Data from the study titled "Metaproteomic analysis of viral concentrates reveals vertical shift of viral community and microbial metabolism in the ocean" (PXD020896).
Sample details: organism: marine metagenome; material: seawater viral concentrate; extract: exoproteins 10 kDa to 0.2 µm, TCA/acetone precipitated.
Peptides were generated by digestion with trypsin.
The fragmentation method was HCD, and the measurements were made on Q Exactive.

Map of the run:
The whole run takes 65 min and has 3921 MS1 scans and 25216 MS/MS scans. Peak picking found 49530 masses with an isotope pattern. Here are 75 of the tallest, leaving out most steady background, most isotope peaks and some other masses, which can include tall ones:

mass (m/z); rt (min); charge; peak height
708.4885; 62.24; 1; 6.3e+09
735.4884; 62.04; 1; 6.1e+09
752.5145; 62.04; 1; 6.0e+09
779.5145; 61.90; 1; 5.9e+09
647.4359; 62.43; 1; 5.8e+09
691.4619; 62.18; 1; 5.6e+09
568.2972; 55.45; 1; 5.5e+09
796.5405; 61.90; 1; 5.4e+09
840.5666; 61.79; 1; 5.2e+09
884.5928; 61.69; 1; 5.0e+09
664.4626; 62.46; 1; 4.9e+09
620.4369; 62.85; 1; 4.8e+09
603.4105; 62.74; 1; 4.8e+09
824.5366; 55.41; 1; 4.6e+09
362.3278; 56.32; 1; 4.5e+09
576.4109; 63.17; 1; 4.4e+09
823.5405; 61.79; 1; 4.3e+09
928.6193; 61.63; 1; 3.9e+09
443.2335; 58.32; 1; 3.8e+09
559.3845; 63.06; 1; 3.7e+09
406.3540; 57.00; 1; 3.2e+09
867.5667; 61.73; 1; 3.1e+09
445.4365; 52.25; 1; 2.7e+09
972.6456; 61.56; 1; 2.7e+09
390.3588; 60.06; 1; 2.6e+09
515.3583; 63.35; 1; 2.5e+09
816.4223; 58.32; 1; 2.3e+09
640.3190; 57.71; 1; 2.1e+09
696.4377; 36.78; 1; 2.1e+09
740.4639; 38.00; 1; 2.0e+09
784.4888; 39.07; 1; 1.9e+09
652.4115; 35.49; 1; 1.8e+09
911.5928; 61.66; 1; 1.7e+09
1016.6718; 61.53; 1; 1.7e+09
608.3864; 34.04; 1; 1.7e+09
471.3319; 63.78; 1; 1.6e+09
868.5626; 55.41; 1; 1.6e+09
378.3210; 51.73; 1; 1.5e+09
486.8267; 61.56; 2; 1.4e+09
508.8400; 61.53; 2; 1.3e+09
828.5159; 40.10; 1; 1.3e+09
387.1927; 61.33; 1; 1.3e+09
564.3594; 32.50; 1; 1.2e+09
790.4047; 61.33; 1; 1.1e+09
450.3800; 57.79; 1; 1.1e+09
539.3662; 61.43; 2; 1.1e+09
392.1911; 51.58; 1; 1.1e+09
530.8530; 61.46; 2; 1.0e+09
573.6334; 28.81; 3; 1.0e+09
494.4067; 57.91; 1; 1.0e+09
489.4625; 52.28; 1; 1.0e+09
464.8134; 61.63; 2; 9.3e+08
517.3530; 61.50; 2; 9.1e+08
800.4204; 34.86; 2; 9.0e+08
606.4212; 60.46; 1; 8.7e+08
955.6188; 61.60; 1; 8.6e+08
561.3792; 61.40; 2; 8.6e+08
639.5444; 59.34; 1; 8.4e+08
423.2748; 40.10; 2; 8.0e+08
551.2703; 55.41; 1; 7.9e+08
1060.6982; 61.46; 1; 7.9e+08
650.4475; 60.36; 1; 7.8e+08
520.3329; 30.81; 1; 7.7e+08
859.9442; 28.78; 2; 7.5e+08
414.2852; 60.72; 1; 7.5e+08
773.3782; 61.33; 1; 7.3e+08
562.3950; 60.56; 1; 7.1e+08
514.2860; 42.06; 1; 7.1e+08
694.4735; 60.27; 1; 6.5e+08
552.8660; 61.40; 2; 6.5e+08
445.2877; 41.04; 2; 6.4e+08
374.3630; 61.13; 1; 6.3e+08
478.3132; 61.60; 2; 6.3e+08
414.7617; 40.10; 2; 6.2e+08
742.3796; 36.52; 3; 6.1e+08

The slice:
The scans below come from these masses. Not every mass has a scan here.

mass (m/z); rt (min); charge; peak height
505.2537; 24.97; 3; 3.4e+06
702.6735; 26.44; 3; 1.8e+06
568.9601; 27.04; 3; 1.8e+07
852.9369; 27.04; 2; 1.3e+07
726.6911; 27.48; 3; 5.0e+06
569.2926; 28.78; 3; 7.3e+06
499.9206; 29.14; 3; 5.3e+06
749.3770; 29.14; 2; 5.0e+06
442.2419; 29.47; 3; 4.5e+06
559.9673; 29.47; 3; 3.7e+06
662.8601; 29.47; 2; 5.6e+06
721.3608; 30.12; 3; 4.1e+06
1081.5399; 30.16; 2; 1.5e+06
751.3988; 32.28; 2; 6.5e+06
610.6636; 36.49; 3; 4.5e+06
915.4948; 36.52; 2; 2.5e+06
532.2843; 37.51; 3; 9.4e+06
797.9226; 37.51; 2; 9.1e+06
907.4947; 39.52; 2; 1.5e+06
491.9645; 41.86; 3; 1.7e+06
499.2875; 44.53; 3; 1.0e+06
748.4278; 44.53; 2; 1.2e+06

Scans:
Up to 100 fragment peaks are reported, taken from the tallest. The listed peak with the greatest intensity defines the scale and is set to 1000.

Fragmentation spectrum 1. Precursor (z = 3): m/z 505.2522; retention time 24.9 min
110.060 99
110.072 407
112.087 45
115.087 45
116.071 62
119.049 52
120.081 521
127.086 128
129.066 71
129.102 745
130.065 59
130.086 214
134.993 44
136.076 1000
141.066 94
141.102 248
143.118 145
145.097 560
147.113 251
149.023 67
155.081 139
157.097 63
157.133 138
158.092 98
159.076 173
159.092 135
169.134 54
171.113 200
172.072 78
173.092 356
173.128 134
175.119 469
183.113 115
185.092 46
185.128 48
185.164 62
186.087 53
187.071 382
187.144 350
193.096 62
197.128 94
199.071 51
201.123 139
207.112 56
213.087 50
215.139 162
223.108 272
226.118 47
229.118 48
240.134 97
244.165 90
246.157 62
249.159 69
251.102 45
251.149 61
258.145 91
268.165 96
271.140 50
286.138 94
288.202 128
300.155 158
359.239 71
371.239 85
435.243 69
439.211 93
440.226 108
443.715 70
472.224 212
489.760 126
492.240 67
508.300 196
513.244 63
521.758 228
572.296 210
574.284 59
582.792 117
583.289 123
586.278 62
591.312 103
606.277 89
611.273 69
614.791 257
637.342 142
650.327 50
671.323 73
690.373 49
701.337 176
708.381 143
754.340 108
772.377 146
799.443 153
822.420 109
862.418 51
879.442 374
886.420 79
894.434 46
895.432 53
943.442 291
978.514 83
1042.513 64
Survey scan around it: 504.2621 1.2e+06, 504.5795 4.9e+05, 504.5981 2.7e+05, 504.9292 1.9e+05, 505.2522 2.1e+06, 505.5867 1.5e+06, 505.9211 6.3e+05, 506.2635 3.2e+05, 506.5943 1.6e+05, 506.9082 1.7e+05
Hits:
1) ATIGEVGNAEHM(+15.99)LR - 99%
Identified fragments: imm H 110.072, imm R-NH3 112.087, a2+ 145.097, b2-H2O+ 155.081, y1-NH3+ 158.092, b2+ 173.092, y1+ 175.119, b3-H2O+ 268.165, int. VGN 271.140, int. GEV 286.138, y2+ 288.202, int. IGE 300.155, y3-CH4SO+ 371.239, y3+ 435.243, y8-CH4SO++ 440.226, y7++ 443.715, y8++ 472.224, y9-CH4SO++ 489.760, y4-CH4SO+ 508.300, y9-NH3++ 513.244, y9++ 521.758, y4+ 572.296, y11-CH4SO++ 582.792, y11-CH4SO++ isotope 583.289, y10++ 586.278, y11-NH3++ 606.277, y11++ 614.791, y5-CH4SO+ 637.342, y5+ 701.337, y6-CH4SO+ 708.381, y6+ 772.377, y7-CH4SO+ 822.420, y8-CH4SO+ 879.442, y7+ 886.420, y8+ 943.442, y9-CH4SO+ 978.514, y9+ 1042.513

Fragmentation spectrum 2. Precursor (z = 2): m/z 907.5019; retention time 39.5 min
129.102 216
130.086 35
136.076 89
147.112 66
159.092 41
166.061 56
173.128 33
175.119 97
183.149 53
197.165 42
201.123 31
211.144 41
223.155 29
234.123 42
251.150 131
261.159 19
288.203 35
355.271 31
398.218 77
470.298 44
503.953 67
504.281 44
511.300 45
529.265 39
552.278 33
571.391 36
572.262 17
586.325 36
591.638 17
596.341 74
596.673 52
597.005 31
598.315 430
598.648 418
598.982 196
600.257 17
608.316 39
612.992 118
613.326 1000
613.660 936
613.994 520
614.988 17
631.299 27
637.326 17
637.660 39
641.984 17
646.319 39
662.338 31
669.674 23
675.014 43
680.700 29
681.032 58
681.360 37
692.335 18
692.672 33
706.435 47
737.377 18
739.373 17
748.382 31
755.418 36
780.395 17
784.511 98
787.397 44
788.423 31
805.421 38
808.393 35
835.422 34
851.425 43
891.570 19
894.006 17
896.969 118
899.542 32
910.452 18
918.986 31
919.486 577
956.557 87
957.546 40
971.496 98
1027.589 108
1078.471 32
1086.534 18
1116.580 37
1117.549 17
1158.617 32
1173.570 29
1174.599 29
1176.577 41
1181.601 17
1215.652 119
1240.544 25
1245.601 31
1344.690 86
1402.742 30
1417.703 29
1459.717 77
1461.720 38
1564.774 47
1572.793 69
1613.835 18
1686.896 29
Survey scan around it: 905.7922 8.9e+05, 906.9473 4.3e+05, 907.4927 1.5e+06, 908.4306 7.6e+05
Hits:
1) KLLDEGMAGDNVGLLLR - 90%
Identified fragments: y1+ 175.119, y2+ 288.203, b3+ 355.271, b4+ 470.298, y5+ 571.391, y7+ 784.511, b7+ 787.397, y8+ 899.542, y9+ 956.557, y10+ 1027.589, y11+ 1158.617, y12+ 1215.652, y13+ 1344.690, y14+ 1459.717, y15+ 1572.793

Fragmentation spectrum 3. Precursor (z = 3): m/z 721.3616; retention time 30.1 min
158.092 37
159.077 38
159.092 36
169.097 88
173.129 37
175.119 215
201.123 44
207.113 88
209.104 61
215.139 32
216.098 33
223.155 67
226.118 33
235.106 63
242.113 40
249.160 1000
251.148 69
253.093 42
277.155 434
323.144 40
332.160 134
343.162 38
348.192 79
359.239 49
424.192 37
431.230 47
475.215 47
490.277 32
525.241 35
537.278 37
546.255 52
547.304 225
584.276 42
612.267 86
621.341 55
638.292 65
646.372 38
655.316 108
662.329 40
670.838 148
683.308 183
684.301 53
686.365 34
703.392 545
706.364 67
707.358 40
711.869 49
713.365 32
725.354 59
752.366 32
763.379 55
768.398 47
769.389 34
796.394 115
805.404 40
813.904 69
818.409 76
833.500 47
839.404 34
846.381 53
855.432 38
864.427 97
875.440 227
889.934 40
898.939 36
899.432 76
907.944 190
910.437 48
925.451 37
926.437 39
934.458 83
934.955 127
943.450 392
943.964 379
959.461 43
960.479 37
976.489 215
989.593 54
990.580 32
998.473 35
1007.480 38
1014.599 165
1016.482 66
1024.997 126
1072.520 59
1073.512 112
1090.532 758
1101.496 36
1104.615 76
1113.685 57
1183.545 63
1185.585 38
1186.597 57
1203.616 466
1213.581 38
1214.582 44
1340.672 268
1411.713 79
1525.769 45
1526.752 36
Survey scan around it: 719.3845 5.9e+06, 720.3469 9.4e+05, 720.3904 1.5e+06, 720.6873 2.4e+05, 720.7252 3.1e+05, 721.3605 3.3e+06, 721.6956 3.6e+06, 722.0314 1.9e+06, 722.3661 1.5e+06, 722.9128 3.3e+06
Hits:
1) IYASTTNAHINTGDGVGMALR - 99%
Identified fragments: y1-NH3+ 158.092, int. AS 159.077, y1+ 175.119, int. YA-CO 207.113, int. AH 209.104, int. TN 216.098, int. HI-CO 223.155, int. YA 235.106, a2+ 249.160, int. HI 251.148, b2+ 277.155, int. NAH 323.144, b3+ 348.192, y3+ 359.239, int. TNAH 424.192, y4+ 490.277, y5+ 547.304, y6+ 646.372, y13-NH3++ 662.329, y13++ 670.838, y7-NH3+ 686.365, y7+ 703.392, y14++ 706.364, y15++ 763.379, y16++ 813.904, y8+ 818.409, y17-H2O++ 855.432, y17++ 864.427, y9+ 875.440, y18-H2O++ 898.939, y18-NH3++ 899.432, y18++ 907.944, y19-H2O++ 934.458, y19-NH3++ 934.955, b9+ 959.461, y10+ 976.489, y20-NH3++ 1016.482, y20++ 1024.997, y11-H2O+ 1072.520, y11-NH3+ 1073.512, y11+ 1090.532, b11+ 1186.597, y12+ 1203.616, y13+ 1340.672, y14+ 1411.713, y15+ 1525.769

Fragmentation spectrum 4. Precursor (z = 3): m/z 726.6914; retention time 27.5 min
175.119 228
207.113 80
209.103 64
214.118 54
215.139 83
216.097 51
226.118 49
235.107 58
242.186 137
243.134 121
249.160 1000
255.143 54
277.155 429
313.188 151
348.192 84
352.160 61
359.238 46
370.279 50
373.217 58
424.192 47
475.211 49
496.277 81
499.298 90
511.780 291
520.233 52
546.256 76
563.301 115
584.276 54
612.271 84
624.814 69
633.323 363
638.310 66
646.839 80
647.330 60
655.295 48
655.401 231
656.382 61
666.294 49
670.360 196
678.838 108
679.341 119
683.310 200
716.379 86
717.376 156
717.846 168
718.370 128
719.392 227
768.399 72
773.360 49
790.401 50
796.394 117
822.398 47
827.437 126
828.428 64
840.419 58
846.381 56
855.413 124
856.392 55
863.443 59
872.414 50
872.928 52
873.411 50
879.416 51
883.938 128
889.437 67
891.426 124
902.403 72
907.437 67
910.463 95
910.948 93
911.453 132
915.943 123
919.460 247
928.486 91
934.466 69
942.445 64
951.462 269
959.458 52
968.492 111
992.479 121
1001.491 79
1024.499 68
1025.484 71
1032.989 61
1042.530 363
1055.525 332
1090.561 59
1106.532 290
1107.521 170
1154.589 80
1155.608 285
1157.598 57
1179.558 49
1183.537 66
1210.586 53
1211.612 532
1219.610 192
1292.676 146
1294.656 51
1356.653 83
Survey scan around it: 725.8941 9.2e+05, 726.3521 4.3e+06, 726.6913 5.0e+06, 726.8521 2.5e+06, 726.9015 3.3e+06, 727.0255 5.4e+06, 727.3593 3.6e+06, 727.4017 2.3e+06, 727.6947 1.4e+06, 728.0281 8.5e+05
Relative to scan 3, this peptide measures about 15.99 Da heavier. The peaks in common include that scan's b2+, b3+, b9+, y1+ and y3+. Moved by the same mass: scan 3's y5+ to 563.301, y7+ to 719.392, y9+ to 891.426, y10+ to 992.479, y11+ to 1106.532.
Hits:
1) IYASTTNAHINTGDGVGM(+15.99)ALR - 99%
Identified fragments: y1+ 175.119, int. GVG 214.118, a2+ 249.160, b2+ 277.155, b3+ 348.192, y3+ 359.238, int. TNAH 424.192, y5-CH4SO+ 499.298, y5+ 563.301, y13-CH4SO++ 646.839, y13++ 678.838, y13++ isotope 679.341, y7+ 719.392, b8+ 822.398, y9-CH4SO+ 827.437, y17++ 872.414, y9-H2O+ 873.411, y18-CH4SO++ 883.938, y9+ 891.426, y18-NH3++ 907.437, y18++ 915.943, y19-CH4SO++ 919.460, y10-CH4SO+ 928.486, b9-NH3+ 942.445, y19++ 951.462, b9+ 959.458, y10+ 992.479, y20++ 1032.989, y11-CH4SO+ 1042.530, b10-NH3+ 1055.525, y11+ 1106.532, y12-CH4SO+ 1155.608, y12+ 1219.610, y13-CH4SO+ 1292.676, y13+ 1356.653

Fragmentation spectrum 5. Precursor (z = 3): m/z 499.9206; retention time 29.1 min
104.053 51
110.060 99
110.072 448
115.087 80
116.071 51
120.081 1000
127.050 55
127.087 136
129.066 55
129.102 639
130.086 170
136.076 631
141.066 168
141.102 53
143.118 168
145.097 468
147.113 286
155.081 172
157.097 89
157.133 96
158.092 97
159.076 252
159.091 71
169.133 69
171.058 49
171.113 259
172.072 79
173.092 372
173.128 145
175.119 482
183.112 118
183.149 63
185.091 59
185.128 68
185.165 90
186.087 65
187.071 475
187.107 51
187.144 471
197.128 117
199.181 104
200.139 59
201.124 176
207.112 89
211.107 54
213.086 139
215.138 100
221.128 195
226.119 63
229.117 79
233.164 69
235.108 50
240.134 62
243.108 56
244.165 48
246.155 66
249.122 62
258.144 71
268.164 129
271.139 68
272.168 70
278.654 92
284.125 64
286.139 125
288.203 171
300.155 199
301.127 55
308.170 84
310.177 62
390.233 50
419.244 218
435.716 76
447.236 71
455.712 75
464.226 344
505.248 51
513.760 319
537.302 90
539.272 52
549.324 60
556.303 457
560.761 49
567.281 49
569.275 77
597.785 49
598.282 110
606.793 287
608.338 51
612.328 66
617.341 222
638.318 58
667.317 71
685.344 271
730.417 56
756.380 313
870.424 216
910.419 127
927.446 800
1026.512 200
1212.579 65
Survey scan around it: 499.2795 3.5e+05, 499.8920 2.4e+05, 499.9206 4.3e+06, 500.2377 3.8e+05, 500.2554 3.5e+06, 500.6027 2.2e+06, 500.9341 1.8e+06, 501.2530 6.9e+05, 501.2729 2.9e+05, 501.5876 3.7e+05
Compared with scan 1, this peptide measures about 15.99 Da lighter. The peaks in common include that scan's b2+, y1+ and y2+. Moved by the same mass: that scan's y3+ to 419.244, y4+ to 556.303, y5+ to 685.344, y6+ to 756.380, y7+ to 870.424.
Hits:
1) ATIGEVGNAEHMLR - 99%
Identified fragments: imm M 104.053, imm H 110.072, int. VG-CO 129.102, int. IG-CO 143.118, a2+ 145.097, b2-H2O+ 155.081, int. VG 157.097, y1-NH3+ 158.092, int. GE-CO 159.076, int. IG 171.113, int. GN 172.072, b2+ 173.092, y1+ 175.119, int. NA 186.087, int. GE 187.071, int. TI-CO 187.144, int. TI-H2O 197.128, int. EV-CO 201.124, int. EV-H2O 211.107, int. TI 215.138, int. EV 229.117, int. GNA 243.108, b3-H2O+ 268.164, int. VGN 271.139, y4++ 278.654, int. GEV 286.139, y2+ 288.203, int. IGE 300.155, y3+ 419.244, y7++ 435.716, y8-NH3++ 455.712, y8++ 464.226, y9-NH3++ 505.248, y9++ 513.760, y4-NH3+ 539.272, y4+ 556.303, y10-H2O++ 569.275, y11-H2O++ 597.785, y11-NH3++ 598.282, y11++ 606.793, y5+ 685.344, y6+ 756.380, y7+ 870.424, y8-NH3+ 910.419, y8+ 927.446, y9+ 1026.512, y11+ 1212.579

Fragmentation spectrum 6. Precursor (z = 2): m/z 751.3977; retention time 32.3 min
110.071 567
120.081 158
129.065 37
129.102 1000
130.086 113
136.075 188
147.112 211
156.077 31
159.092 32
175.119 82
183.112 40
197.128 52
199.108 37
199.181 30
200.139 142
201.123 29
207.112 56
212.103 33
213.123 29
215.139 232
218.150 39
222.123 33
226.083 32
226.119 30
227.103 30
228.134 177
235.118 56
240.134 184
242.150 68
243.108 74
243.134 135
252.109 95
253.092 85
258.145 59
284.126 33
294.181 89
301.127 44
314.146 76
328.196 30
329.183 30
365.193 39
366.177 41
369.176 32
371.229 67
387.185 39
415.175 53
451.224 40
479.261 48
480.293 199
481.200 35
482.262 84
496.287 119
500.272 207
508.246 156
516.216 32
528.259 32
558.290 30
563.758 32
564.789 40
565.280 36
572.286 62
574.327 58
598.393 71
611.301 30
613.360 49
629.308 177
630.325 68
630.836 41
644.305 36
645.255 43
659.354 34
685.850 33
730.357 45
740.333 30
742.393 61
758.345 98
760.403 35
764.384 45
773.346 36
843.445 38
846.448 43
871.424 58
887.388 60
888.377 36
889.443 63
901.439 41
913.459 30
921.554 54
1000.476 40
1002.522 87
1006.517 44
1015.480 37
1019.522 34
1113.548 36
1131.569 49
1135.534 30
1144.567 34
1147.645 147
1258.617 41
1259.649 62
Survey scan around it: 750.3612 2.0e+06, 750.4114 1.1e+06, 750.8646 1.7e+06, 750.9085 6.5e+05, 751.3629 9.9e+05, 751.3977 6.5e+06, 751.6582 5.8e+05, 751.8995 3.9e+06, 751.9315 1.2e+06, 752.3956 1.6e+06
Hits:
1) LEKEIETYHNLL - 99%
Identified fragments: imm H 110.071, imm Y 136.075, a2+ 215.139, b2+ 243.134, int. HNL 365.193, int. EKE-H2O 369.176, b3+ 371.229, int. EKE 387.185, int. YHN 415.175, y4-NH3+ 479.261, b4-H2O+ 482.262, y4+ 496.287, b4+ 500.272, int. TYHN 516.216, int. YHNL 528.259, b9++ 572.286, b5+ 613.360, b10++ 629.308, y10++ 630.325, y5+ 659.354, b11++ 685.850, b6+ 742.393, y6+ 760.403, b7+ 843.445, y7-H2O+ 871.424, y7+ 889.443, y8+ 1002.522, b8+ 1006.517, y9-H2O+ 1113.548, y9+ 1131.569, y10+ 1259.649

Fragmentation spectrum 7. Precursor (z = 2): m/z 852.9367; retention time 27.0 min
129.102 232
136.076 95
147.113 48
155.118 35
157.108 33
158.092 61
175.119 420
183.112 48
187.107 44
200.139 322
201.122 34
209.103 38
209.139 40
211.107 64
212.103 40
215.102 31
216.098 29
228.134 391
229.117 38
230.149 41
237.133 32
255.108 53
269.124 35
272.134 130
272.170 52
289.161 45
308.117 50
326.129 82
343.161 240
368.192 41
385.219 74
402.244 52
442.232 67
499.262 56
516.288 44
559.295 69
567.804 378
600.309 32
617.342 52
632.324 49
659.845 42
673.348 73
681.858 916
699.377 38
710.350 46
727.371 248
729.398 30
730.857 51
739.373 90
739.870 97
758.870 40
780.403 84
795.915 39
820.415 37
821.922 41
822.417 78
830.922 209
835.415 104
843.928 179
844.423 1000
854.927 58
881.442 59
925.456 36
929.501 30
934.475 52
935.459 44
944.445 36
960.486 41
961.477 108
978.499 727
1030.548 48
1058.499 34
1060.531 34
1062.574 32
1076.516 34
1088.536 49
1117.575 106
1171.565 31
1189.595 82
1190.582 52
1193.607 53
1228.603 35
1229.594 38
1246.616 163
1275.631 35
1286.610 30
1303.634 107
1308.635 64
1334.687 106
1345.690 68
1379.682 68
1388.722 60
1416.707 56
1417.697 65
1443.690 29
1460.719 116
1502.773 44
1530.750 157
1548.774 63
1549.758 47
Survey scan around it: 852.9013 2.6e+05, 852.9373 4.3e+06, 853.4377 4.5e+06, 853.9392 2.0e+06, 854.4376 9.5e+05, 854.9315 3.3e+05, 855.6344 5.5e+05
Hits:
1) NLDIDRPTYTNLNR - 99%
Identified fragments: imm Y 136.076, y1-H2O+ 157.108, y1-NH3+ 158.092, y1+ 175.119, a2+ 200.139, int. LD-CO 201.122, b2-NH3+ 211.107, int. TN 216.098, b2+ 228.134, int. LD 229.117, y2-NH3+ 272.134, y2+ 289.161, b3+ 343.161, y3-NH3+ 385.219, y3+ 402.244, y4-NH3+ 499.262, y4+ 516.288, y9-NH3++ 559.295, y9++ 567.804, y5-NH3+ 600.309, y5+ 617.342, y11-NH3++ 673.348, y11++ 681.858, a6+ 699.377, b6-NH3+ 710.350, b6+ 727.371, y12-NH3++ 730.857, y12++ 739.373, y12++ isotope 739.870, y6+ 780.403, y13++ 795.915, precursor-H2O++ 843.928, precursor-NH3++ 844.423, y7+ 881.442, y8-H2O+ 960.486, y8-NH3+ 961.477, y8+ 978.499, b9+ 1088.536, y9-NH3+ 1117.575, b10-H2O+ 1171.565, a11+ 1275.631, b11-NH3+ 1286.610, b11+ 1303.634, y11-NH3+ 1345.690, a12+ 1388.722, b12+ 1416.707, y12-NH3+ 1460.719, b13+ 1530.750

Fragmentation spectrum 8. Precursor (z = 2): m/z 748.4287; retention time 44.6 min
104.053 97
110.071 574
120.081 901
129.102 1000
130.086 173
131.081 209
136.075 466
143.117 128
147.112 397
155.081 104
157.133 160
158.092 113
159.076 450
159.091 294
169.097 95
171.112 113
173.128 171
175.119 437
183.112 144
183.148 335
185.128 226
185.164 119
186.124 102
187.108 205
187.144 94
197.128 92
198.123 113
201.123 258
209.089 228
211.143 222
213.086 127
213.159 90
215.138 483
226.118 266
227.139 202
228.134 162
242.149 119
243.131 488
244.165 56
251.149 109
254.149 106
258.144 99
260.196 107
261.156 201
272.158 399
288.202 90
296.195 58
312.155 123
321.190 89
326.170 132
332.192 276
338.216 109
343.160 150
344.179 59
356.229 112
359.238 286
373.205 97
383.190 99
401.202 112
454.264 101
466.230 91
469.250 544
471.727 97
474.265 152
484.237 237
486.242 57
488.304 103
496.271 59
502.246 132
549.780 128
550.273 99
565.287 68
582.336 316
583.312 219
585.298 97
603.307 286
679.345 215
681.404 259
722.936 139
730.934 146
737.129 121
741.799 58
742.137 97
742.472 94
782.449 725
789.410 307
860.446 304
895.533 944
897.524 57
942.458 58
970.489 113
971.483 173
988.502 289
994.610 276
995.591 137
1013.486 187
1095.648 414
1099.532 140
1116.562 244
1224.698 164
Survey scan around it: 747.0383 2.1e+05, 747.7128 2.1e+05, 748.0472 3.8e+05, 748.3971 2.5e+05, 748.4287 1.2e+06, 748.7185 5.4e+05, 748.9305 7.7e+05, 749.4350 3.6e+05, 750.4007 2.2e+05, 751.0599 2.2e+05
Hits:
1) SALETVLTVLHAGGK - 99%
Identified fragments: imm H 110.071, y1-H2O+ 129.102, y1-NH3+ 130.086, a2+ 131.081, y1+ 147.112, b2+ 159.076, y2-H2O+ 186.124, y2-NH3+ 187.108, a3+ 244.165, b3-H2O+ 254.149, y3+ 261.156, b3+ 272.158, int. LET-H2O 326.170, y4+ 332.192, int. LET 344.179, a4+ 373.205, b4-H2O+ 383.190, b4+ 401.202, y5+ 469.250, b5-H2O+ 484.237, b5+ 502.246, y6+ 582.336, b6-H2O+ 583.312, y7+ 681.404, y8+ 782.449, y9+ 895.533, y10+ 994.610, y11+ 1095.648, y12+ 1224.698

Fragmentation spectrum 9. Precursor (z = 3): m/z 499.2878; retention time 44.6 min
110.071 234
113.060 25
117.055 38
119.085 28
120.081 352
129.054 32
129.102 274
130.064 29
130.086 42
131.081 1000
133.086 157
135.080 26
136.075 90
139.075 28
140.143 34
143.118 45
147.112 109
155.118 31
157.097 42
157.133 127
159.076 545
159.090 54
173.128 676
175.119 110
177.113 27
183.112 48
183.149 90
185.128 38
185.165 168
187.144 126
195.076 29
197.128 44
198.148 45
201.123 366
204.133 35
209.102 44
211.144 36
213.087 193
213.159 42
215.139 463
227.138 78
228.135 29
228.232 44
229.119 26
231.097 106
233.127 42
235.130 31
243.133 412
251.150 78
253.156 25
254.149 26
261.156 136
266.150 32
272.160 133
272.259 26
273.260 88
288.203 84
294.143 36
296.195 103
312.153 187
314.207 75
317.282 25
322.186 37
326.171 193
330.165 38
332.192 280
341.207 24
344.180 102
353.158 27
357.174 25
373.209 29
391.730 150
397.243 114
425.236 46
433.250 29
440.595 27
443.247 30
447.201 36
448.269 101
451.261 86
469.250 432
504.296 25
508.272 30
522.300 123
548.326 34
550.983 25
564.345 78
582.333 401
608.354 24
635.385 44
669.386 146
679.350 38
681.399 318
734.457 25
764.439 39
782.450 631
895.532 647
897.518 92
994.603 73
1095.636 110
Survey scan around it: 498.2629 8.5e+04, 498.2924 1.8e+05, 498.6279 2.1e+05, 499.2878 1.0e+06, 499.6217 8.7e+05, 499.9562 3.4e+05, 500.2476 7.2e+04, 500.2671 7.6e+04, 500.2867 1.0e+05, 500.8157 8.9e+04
Same neutral mass as scan 8, in a different charge state and at about the same time. The peaks in common include scan 8's y4+, y5+, y6+, y7+, y8+, y9+, y10+ and y11+.
Hits:
1) SALETVLTVLHAGGK - 99%
Identified fragments: imm H 110.071, y1-H2O+ 129.102, y1-NH3+ 130.086, y3++ 131.081, y1+ 147.112, int. AL-CO 157.133, b2+ 159.076, int. TV-CO 173.128, int. TV-H2O 183.112, int. AL 185.128, int. VL-CO 185.165, int. LT-CO 187.144, int. LT-H2O 197.128, int. TV 201.123, y2+ 204.133, int. HA 209.102, int. ET-H2O 213.087, int. VL 213.159, int. LT 215.139, int. ET 231.097, y5++ 235.130, int. LE 243.133, int. LH 251.150, b3-H2O+ 254.149, y3+ 261.156, b3+ 272.160, int. TVL-H2O 296.195, int. ETV-H2O 312.153, int. TVL 314.207, int. LHA 322.186, int. LET-H2O 326.171, int. ETV 330.165, y4+ 332.192, y7++ 341.207, int. LET 344.180, y8++ 391.730, int. LETV 443.247, y9++ 448.269, y5+ 469.250, y11++ 548.326, y6+ 582.333, y13++ 669.386, y7+ 681.399, y8-H2O+ 764.439, y8+ 782.450, y9+ 895.532, y10+ 994.603, y11+ 1095.636

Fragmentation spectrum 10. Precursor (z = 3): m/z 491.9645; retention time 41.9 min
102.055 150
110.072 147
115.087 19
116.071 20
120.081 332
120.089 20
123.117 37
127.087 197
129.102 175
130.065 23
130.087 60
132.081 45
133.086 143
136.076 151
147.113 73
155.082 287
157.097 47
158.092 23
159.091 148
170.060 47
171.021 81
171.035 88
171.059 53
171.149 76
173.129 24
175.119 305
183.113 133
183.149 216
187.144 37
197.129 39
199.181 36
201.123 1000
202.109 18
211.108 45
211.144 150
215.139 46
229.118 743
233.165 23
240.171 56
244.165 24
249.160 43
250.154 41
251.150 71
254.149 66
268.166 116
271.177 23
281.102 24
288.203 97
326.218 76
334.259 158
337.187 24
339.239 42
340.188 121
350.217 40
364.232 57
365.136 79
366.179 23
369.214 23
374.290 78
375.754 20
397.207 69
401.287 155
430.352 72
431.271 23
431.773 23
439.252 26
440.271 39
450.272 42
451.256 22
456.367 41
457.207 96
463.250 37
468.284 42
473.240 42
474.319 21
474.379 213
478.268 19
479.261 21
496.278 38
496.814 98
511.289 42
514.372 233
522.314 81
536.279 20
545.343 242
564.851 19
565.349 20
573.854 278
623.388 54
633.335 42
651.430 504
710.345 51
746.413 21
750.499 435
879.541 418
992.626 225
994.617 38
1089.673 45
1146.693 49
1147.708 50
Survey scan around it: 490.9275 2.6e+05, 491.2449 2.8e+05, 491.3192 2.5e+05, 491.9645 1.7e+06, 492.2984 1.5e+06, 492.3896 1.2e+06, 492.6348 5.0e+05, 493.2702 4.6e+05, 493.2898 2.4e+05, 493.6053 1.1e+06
Hits:
1) VEVGPLEVHLLLR - 99%
Identified fragments: imm E 102.055, imm H 110.072, int. GP-CO 127.087, int. VG-CO 129.102, int. GP 155.082, int. VG 157.097, y1-NH3+ 158.092, y1+ 175.119, int. PL-CO 183.149, a2+ 201.123, b2-H2O+ 211.108, int. PL 211.144, b2+ 229.118, int. HL 251.150, int. VGP 254.149, int. GPL 268.166, y2-NH3+ 271.177, y2+ 288.203, y5++ 326.218, int. PLE 340.188, int. VHL 350.217, int. HLL 364.232, int. EVH 366.179, y6++ 375.754, int. GPLE 397.207, y3+ 401.287, y7-H2O++ 431.271, y7-H2O++ isotope 431.773, int. PLEV 439.252, y7++ 440.271, int. LEVH 479.261, y8++ 496.814, y4+ 514.372, y9++ 545.343, y10-H2O++ 564.851, y10-H2O++ isotope 565.349, y10++ 573.854, y11++ 623.388, y5+ 651.430, y6+ 750.499, y7+ 879.541, y8+ 992.626, y9+ 1089.673, y10+ 1146.693

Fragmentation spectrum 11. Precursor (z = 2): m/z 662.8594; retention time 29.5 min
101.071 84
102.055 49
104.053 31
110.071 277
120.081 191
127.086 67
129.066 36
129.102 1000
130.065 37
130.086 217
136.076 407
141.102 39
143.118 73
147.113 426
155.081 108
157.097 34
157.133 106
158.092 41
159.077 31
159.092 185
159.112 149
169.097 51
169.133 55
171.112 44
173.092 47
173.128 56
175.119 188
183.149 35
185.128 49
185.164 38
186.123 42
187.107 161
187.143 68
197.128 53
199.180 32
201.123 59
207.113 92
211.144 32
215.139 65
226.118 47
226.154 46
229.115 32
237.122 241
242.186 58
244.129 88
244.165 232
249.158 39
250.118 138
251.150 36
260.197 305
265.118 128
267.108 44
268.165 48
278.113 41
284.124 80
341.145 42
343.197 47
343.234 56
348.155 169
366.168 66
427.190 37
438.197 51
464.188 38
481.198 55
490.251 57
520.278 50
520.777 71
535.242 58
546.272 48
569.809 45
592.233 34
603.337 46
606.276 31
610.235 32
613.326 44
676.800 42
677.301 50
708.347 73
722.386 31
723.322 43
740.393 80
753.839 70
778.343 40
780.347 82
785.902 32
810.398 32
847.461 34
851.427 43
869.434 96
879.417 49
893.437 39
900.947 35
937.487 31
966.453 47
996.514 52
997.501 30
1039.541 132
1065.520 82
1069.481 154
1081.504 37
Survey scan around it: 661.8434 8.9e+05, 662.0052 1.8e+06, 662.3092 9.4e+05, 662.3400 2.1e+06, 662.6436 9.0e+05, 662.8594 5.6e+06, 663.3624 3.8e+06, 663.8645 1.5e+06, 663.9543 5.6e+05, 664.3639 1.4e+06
Hits:
1) VSVGIEHIDDIK - 99%
Identified fragments: imm E 102.055, imm H 110.071, y1-H2O+ 129.102, y1-NH3+ 130.086, y1+ 147.113, a2+ 159.112, b2-H2O+ 169.097, b2+ 187.107, int. SVG-H2O 226.118, y2-H2O+ 242.186, int. SVG 244.129, y2+ 260.197, b3-H2O+ 268.165, b4+ 343.197, y4+ 490.251, y9++ 520.278, y10++ 569.809, y5+ 603.337, y11++ 613.326, b7+ 722.386, y6+ 740.393, y7-H2O+ 851.427, y7+ 869.434, y9+ 1039.541, b10+ 1065.520

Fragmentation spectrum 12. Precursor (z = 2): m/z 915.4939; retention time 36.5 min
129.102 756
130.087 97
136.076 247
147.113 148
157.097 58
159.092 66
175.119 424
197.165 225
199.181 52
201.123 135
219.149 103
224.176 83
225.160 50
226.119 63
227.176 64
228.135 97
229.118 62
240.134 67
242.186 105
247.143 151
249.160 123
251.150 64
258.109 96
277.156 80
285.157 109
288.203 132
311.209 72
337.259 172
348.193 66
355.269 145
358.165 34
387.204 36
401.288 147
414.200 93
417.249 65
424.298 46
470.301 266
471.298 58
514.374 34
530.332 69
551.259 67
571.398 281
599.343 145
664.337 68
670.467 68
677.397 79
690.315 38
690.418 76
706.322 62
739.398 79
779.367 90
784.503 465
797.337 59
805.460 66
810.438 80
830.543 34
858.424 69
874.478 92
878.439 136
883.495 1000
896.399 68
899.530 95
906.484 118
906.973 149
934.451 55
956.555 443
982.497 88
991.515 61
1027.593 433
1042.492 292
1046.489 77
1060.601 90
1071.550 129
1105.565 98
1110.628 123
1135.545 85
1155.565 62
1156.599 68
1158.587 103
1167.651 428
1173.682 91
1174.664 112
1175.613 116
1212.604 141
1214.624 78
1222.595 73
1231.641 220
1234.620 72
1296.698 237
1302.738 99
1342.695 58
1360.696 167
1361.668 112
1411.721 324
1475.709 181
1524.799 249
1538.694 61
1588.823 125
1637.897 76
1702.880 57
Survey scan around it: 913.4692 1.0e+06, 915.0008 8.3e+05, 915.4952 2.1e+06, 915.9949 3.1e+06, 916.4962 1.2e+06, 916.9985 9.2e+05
Compared with scan 2, this peptide measures about 15.98 Da heavier. Shared peaks include scan 2's b4+, y1+, y2+, y5+, y7+, y8+, y9+ and y10+. Moved by the same mass: that scan's y12+ to 1231.641, y13+ to 1360.696, y14+ to 1475.709.
Hits:
1) KLLDEGM(+15.99)AGDNVGLLLR - 99%
Identified fragments: y1+ 175.119, b2-H2O+ 224.176, b2-NH3+ 225.160, b2+ 242.186, y2+ 288.203, b3-H2O+ 337.259, b3+ 355.269, int. LDE 358.165, y3+ 401.288, b4+ 470.301, y4+ 514.374, y5+ 571.398, b5+ 599.343, y6+ 670.467, b7-CH4SO+ 739.398, y7+ 784.503, b8-CH4SO+ 810.438, precursor-CH4SO++ 883.495, y8+ 899.530, precursor-H2O++ 906.484, precursor-NH3++ 906.973, y9+ 956.555, y10+ 1027.593, b10+ 1046.489, y11-CH4SO+ 1110.628, y11-H2O+ 1156.599, y12-CH4SO+ 1167.651, y12-NH3+ 1214.624, y12+ 1231.641, y13-CH4SO+ 1296.698, y13-H2O+ 1342.695, y13+ 1360.696, y14-CH4SO+ 1411.721, y14+ 1475.709, b15-H2O+ 1524.799, y15+ 1588.823, y16-CH4SO+ 1637.897

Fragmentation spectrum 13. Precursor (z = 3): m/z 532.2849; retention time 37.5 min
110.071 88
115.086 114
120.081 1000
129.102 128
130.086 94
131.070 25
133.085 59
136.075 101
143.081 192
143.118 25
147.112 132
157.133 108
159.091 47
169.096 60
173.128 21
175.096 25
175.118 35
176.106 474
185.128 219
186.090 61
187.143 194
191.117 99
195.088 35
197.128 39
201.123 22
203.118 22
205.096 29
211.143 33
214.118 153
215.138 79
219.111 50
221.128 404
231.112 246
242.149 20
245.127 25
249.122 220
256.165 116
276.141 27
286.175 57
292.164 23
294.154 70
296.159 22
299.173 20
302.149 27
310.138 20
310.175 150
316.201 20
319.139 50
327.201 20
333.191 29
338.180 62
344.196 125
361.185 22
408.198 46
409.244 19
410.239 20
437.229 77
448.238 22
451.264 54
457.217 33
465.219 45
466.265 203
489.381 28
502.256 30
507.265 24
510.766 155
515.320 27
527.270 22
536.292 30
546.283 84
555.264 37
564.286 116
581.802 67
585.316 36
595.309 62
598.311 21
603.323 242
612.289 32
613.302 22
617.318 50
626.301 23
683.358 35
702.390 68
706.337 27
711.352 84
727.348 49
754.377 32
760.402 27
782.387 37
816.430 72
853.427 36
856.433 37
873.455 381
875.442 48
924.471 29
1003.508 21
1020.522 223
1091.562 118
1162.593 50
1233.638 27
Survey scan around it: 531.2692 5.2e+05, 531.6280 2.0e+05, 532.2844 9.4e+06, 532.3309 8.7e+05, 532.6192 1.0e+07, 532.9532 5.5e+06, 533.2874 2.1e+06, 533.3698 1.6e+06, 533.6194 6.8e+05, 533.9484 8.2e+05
Hits:
1) FTIAAAFGNVHGVYK - 99%
Identified fragments: imm H 110.071, int. AA-CO 115.086, imm F 120.081, y1-H2O+ 129.102, y1-NH3+ 130.086, imm Y 136.075, int. AA 143.081, y1+ 147.112, int. IA-CO 157.133, int. IA 185.128, int. TI-CO 187.143, int. AF-CO 191.117, int. HG 195.088, int. TI-H2O 197.128, int. FG 205.096, int. NV 214.118, int. TI 215.138, int. AF 219.111, a2+ 221.128, b2-H2O+ 231.112, b2+ 249.122, int. IAA 256.165, int. TIA 286.175, y2-H2O+ 292.164, int. VHG 294.154, y2+ 310.175, int. FGN 319.139, int. IAAA 327.201, b3-H2O+ 344.196, int. AAAF 361.185, int. GNVH 408.198, y3+ 409.244, y8++ 437.229, int. HGVY 457.217, y4+ 466.265, y9-NH3++ 502.256, y9++ 510.766, y10++ 546.283, y11++ 581.802, y5+ 603.323, y12++ 617.318, y6+ 702.390, y7+ 816.430, y8-NH3+ 856.433, y8+ 873.455, b9-H2O+ 875.442, y9+ 1020.522, y10+ 1091.562, y11+ 1162.593, y12+ 1233.638

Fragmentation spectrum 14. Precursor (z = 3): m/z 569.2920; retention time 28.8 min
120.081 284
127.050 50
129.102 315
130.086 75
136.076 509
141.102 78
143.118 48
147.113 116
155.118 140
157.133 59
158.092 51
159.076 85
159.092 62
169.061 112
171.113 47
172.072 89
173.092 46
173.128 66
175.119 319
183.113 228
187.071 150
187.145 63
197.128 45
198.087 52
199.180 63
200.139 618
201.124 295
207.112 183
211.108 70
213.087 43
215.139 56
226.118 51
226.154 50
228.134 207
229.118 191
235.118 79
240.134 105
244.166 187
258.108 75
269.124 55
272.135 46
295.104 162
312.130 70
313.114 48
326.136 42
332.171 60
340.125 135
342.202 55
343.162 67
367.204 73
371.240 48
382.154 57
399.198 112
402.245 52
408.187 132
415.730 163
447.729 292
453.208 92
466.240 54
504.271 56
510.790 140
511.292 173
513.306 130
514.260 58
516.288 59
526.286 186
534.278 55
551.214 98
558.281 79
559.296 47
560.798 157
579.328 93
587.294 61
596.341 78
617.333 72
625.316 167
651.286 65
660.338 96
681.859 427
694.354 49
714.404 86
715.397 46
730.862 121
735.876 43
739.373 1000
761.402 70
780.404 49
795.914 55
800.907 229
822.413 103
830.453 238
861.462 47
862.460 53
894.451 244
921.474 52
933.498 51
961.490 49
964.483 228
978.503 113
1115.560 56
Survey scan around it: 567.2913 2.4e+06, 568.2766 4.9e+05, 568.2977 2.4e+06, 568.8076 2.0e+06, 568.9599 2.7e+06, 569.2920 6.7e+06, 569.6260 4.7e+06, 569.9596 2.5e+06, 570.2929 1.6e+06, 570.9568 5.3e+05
Hits:
1) NLDIDRPTYTNLNR selected as M+1 - 90%
Identified fragments: imm Y 136.076, y1-NH3+ 158.092, y1+ 175.119, a2+ 200.139, b2-NH3+ 211.108, b2+ 228.134, y2-NH3+ 272.135, b3-NH3+ 326.136, int. LDI 342.202, b3+ 343.162, y3+ 402.245, y4+ 516.288, y9-NH3++ 559.296, y5+ 617.333, y10++ 625.316, y11++ 681.859, y12-NH3++ 730.862, y12++ 739.373, y6+ 780.404, y13++ 795.914, y8+ 978.503

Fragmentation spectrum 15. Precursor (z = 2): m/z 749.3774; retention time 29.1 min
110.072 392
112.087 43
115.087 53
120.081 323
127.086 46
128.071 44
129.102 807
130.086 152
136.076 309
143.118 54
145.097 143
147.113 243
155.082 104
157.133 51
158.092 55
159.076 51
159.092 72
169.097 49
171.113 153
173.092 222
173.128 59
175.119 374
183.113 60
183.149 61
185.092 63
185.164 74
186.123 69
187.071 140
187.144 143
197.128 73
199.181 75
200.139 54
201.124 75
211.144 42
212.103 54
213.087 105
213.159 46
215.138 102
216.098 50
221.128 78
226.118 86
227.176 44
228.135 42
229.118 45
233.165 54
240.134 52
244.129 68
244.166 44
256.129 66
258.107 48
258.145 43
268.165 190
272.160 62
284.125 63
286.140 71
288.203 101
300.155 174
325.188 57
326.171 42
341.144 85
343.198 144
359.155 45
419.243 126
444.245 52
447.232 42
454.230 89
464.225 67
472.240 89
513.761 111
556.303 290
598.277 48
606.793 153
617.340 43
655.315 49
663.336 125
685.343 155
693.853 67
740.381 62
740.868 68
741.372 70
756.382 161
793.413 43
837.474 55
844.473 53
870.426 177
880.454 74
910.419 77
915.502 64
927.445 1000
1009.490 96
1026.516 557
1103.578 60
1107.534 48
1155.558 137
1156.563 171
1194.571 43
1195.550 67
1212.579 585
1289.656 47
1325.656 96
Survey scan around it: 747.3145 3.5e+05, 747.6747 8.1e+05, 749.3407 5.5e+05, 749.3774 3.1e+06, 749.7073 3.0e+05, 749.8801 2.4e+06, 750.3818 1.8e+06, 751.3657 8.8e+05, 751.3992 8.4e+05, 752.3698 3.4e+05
The same neutral mass as scan 5, in a different charge state and at about the same time. The peaks in common include that scan's y6+, y7+, y8+, y8++, y9+, y9++, y11+ and y11++.
Hits:
1) ATIGEVGNAEHMLR - 99%
Identified fragments: imm H 110.072, imm R-NH3 112.087, int. IG-CO 143.118, a2+ 145.097, b2-H2O+ 155.082, y1-NH3+ 158.092, int. GE-CO 159.076, int. IG 171.113, b2+ 173.092, y1+ 175.119, int. GE 187.071, int. TI-CO 187.144, int. TI-H2O 197.128, int. EV-CO 201.124, int. TI 215.138, int. EV 229.118, b3-H2O+ 268.165, int. TIG 272.160, int. GEV 286.140, y2+ 288.203, int. IGE 300.155, b4-H2O+ 325.188, b4+ 343.198, y3+ 419.243, a5+ 444.245, b5-H2O+ 454.230, y8++ 464.225, b5+ 472.240, y9++ 513.761, y4+ 556.303, y11-NH3++ 598.277, y11++ 606.793, y12++ 663.336, y5+ 685.343, precursor-NH3++ 740.868, precursor-NH3++ isotope 741.372, y6+ 756.382, y7+ 870.426, y8-NH3+ 910.419, y8+ 927.445, y9-NH3+ 1009.490, y9+ 1026.516, y10+ 1155.558, y10+ isotope 1156.563, y11-H2O+ 1194.571, y11-NH3+ 1195.550, y11+ 1212.579, y12+ 1325.656

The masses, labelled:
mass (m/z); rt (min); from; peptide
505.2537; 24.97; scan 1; ATIGEVGNAEHM(+15.99)LR
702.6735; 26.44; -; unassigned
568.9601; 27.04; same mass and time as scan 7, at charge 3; NLDIDRPTYTNLNR
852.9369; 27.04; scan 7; NLDIDRPTYTNLNR
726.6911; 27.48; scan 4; IYASTTNAHINTGDGVGM(+15.99)ALR
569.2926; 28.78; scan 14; NLDIDRPTYTNLNR selected as M+1
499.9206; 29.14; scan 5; ATIGEVGNAEHMLR
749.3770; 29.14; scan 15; ATIGEVGNAEHMLR
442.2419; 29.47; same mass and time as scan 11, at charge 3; VSVGIEHIDDIK
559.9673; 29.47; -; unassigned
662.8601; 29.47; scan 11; VSVGIEHIDDIK
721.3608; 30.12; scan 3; IYASTTNAHINTGDGVGMALR
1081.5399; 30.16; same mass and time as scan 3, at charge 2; IYASTTNAHINTGDGVGMALR
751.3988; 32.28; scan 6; LEKEIETYHNLL
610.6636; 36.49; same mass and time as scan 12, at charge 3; KLLDEGM(+15.99)AGDNVGLLLR
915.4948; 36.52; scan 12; KLLDEGM(+15.99)AGDNVGLLLR
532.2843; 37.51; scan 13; FTIAAAFGNVHGVYK
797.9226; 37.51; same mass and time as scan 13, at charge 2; FTIAAAFGNVHGVYK
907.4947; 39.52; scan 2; KLLDEGMAGDNVGLLLR
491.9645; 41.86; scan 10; VEVGPLEVHLLLR
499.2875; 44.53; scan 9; SALETVLTVLHAGGK
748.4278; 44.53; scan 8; SALETVLTVLHAGGK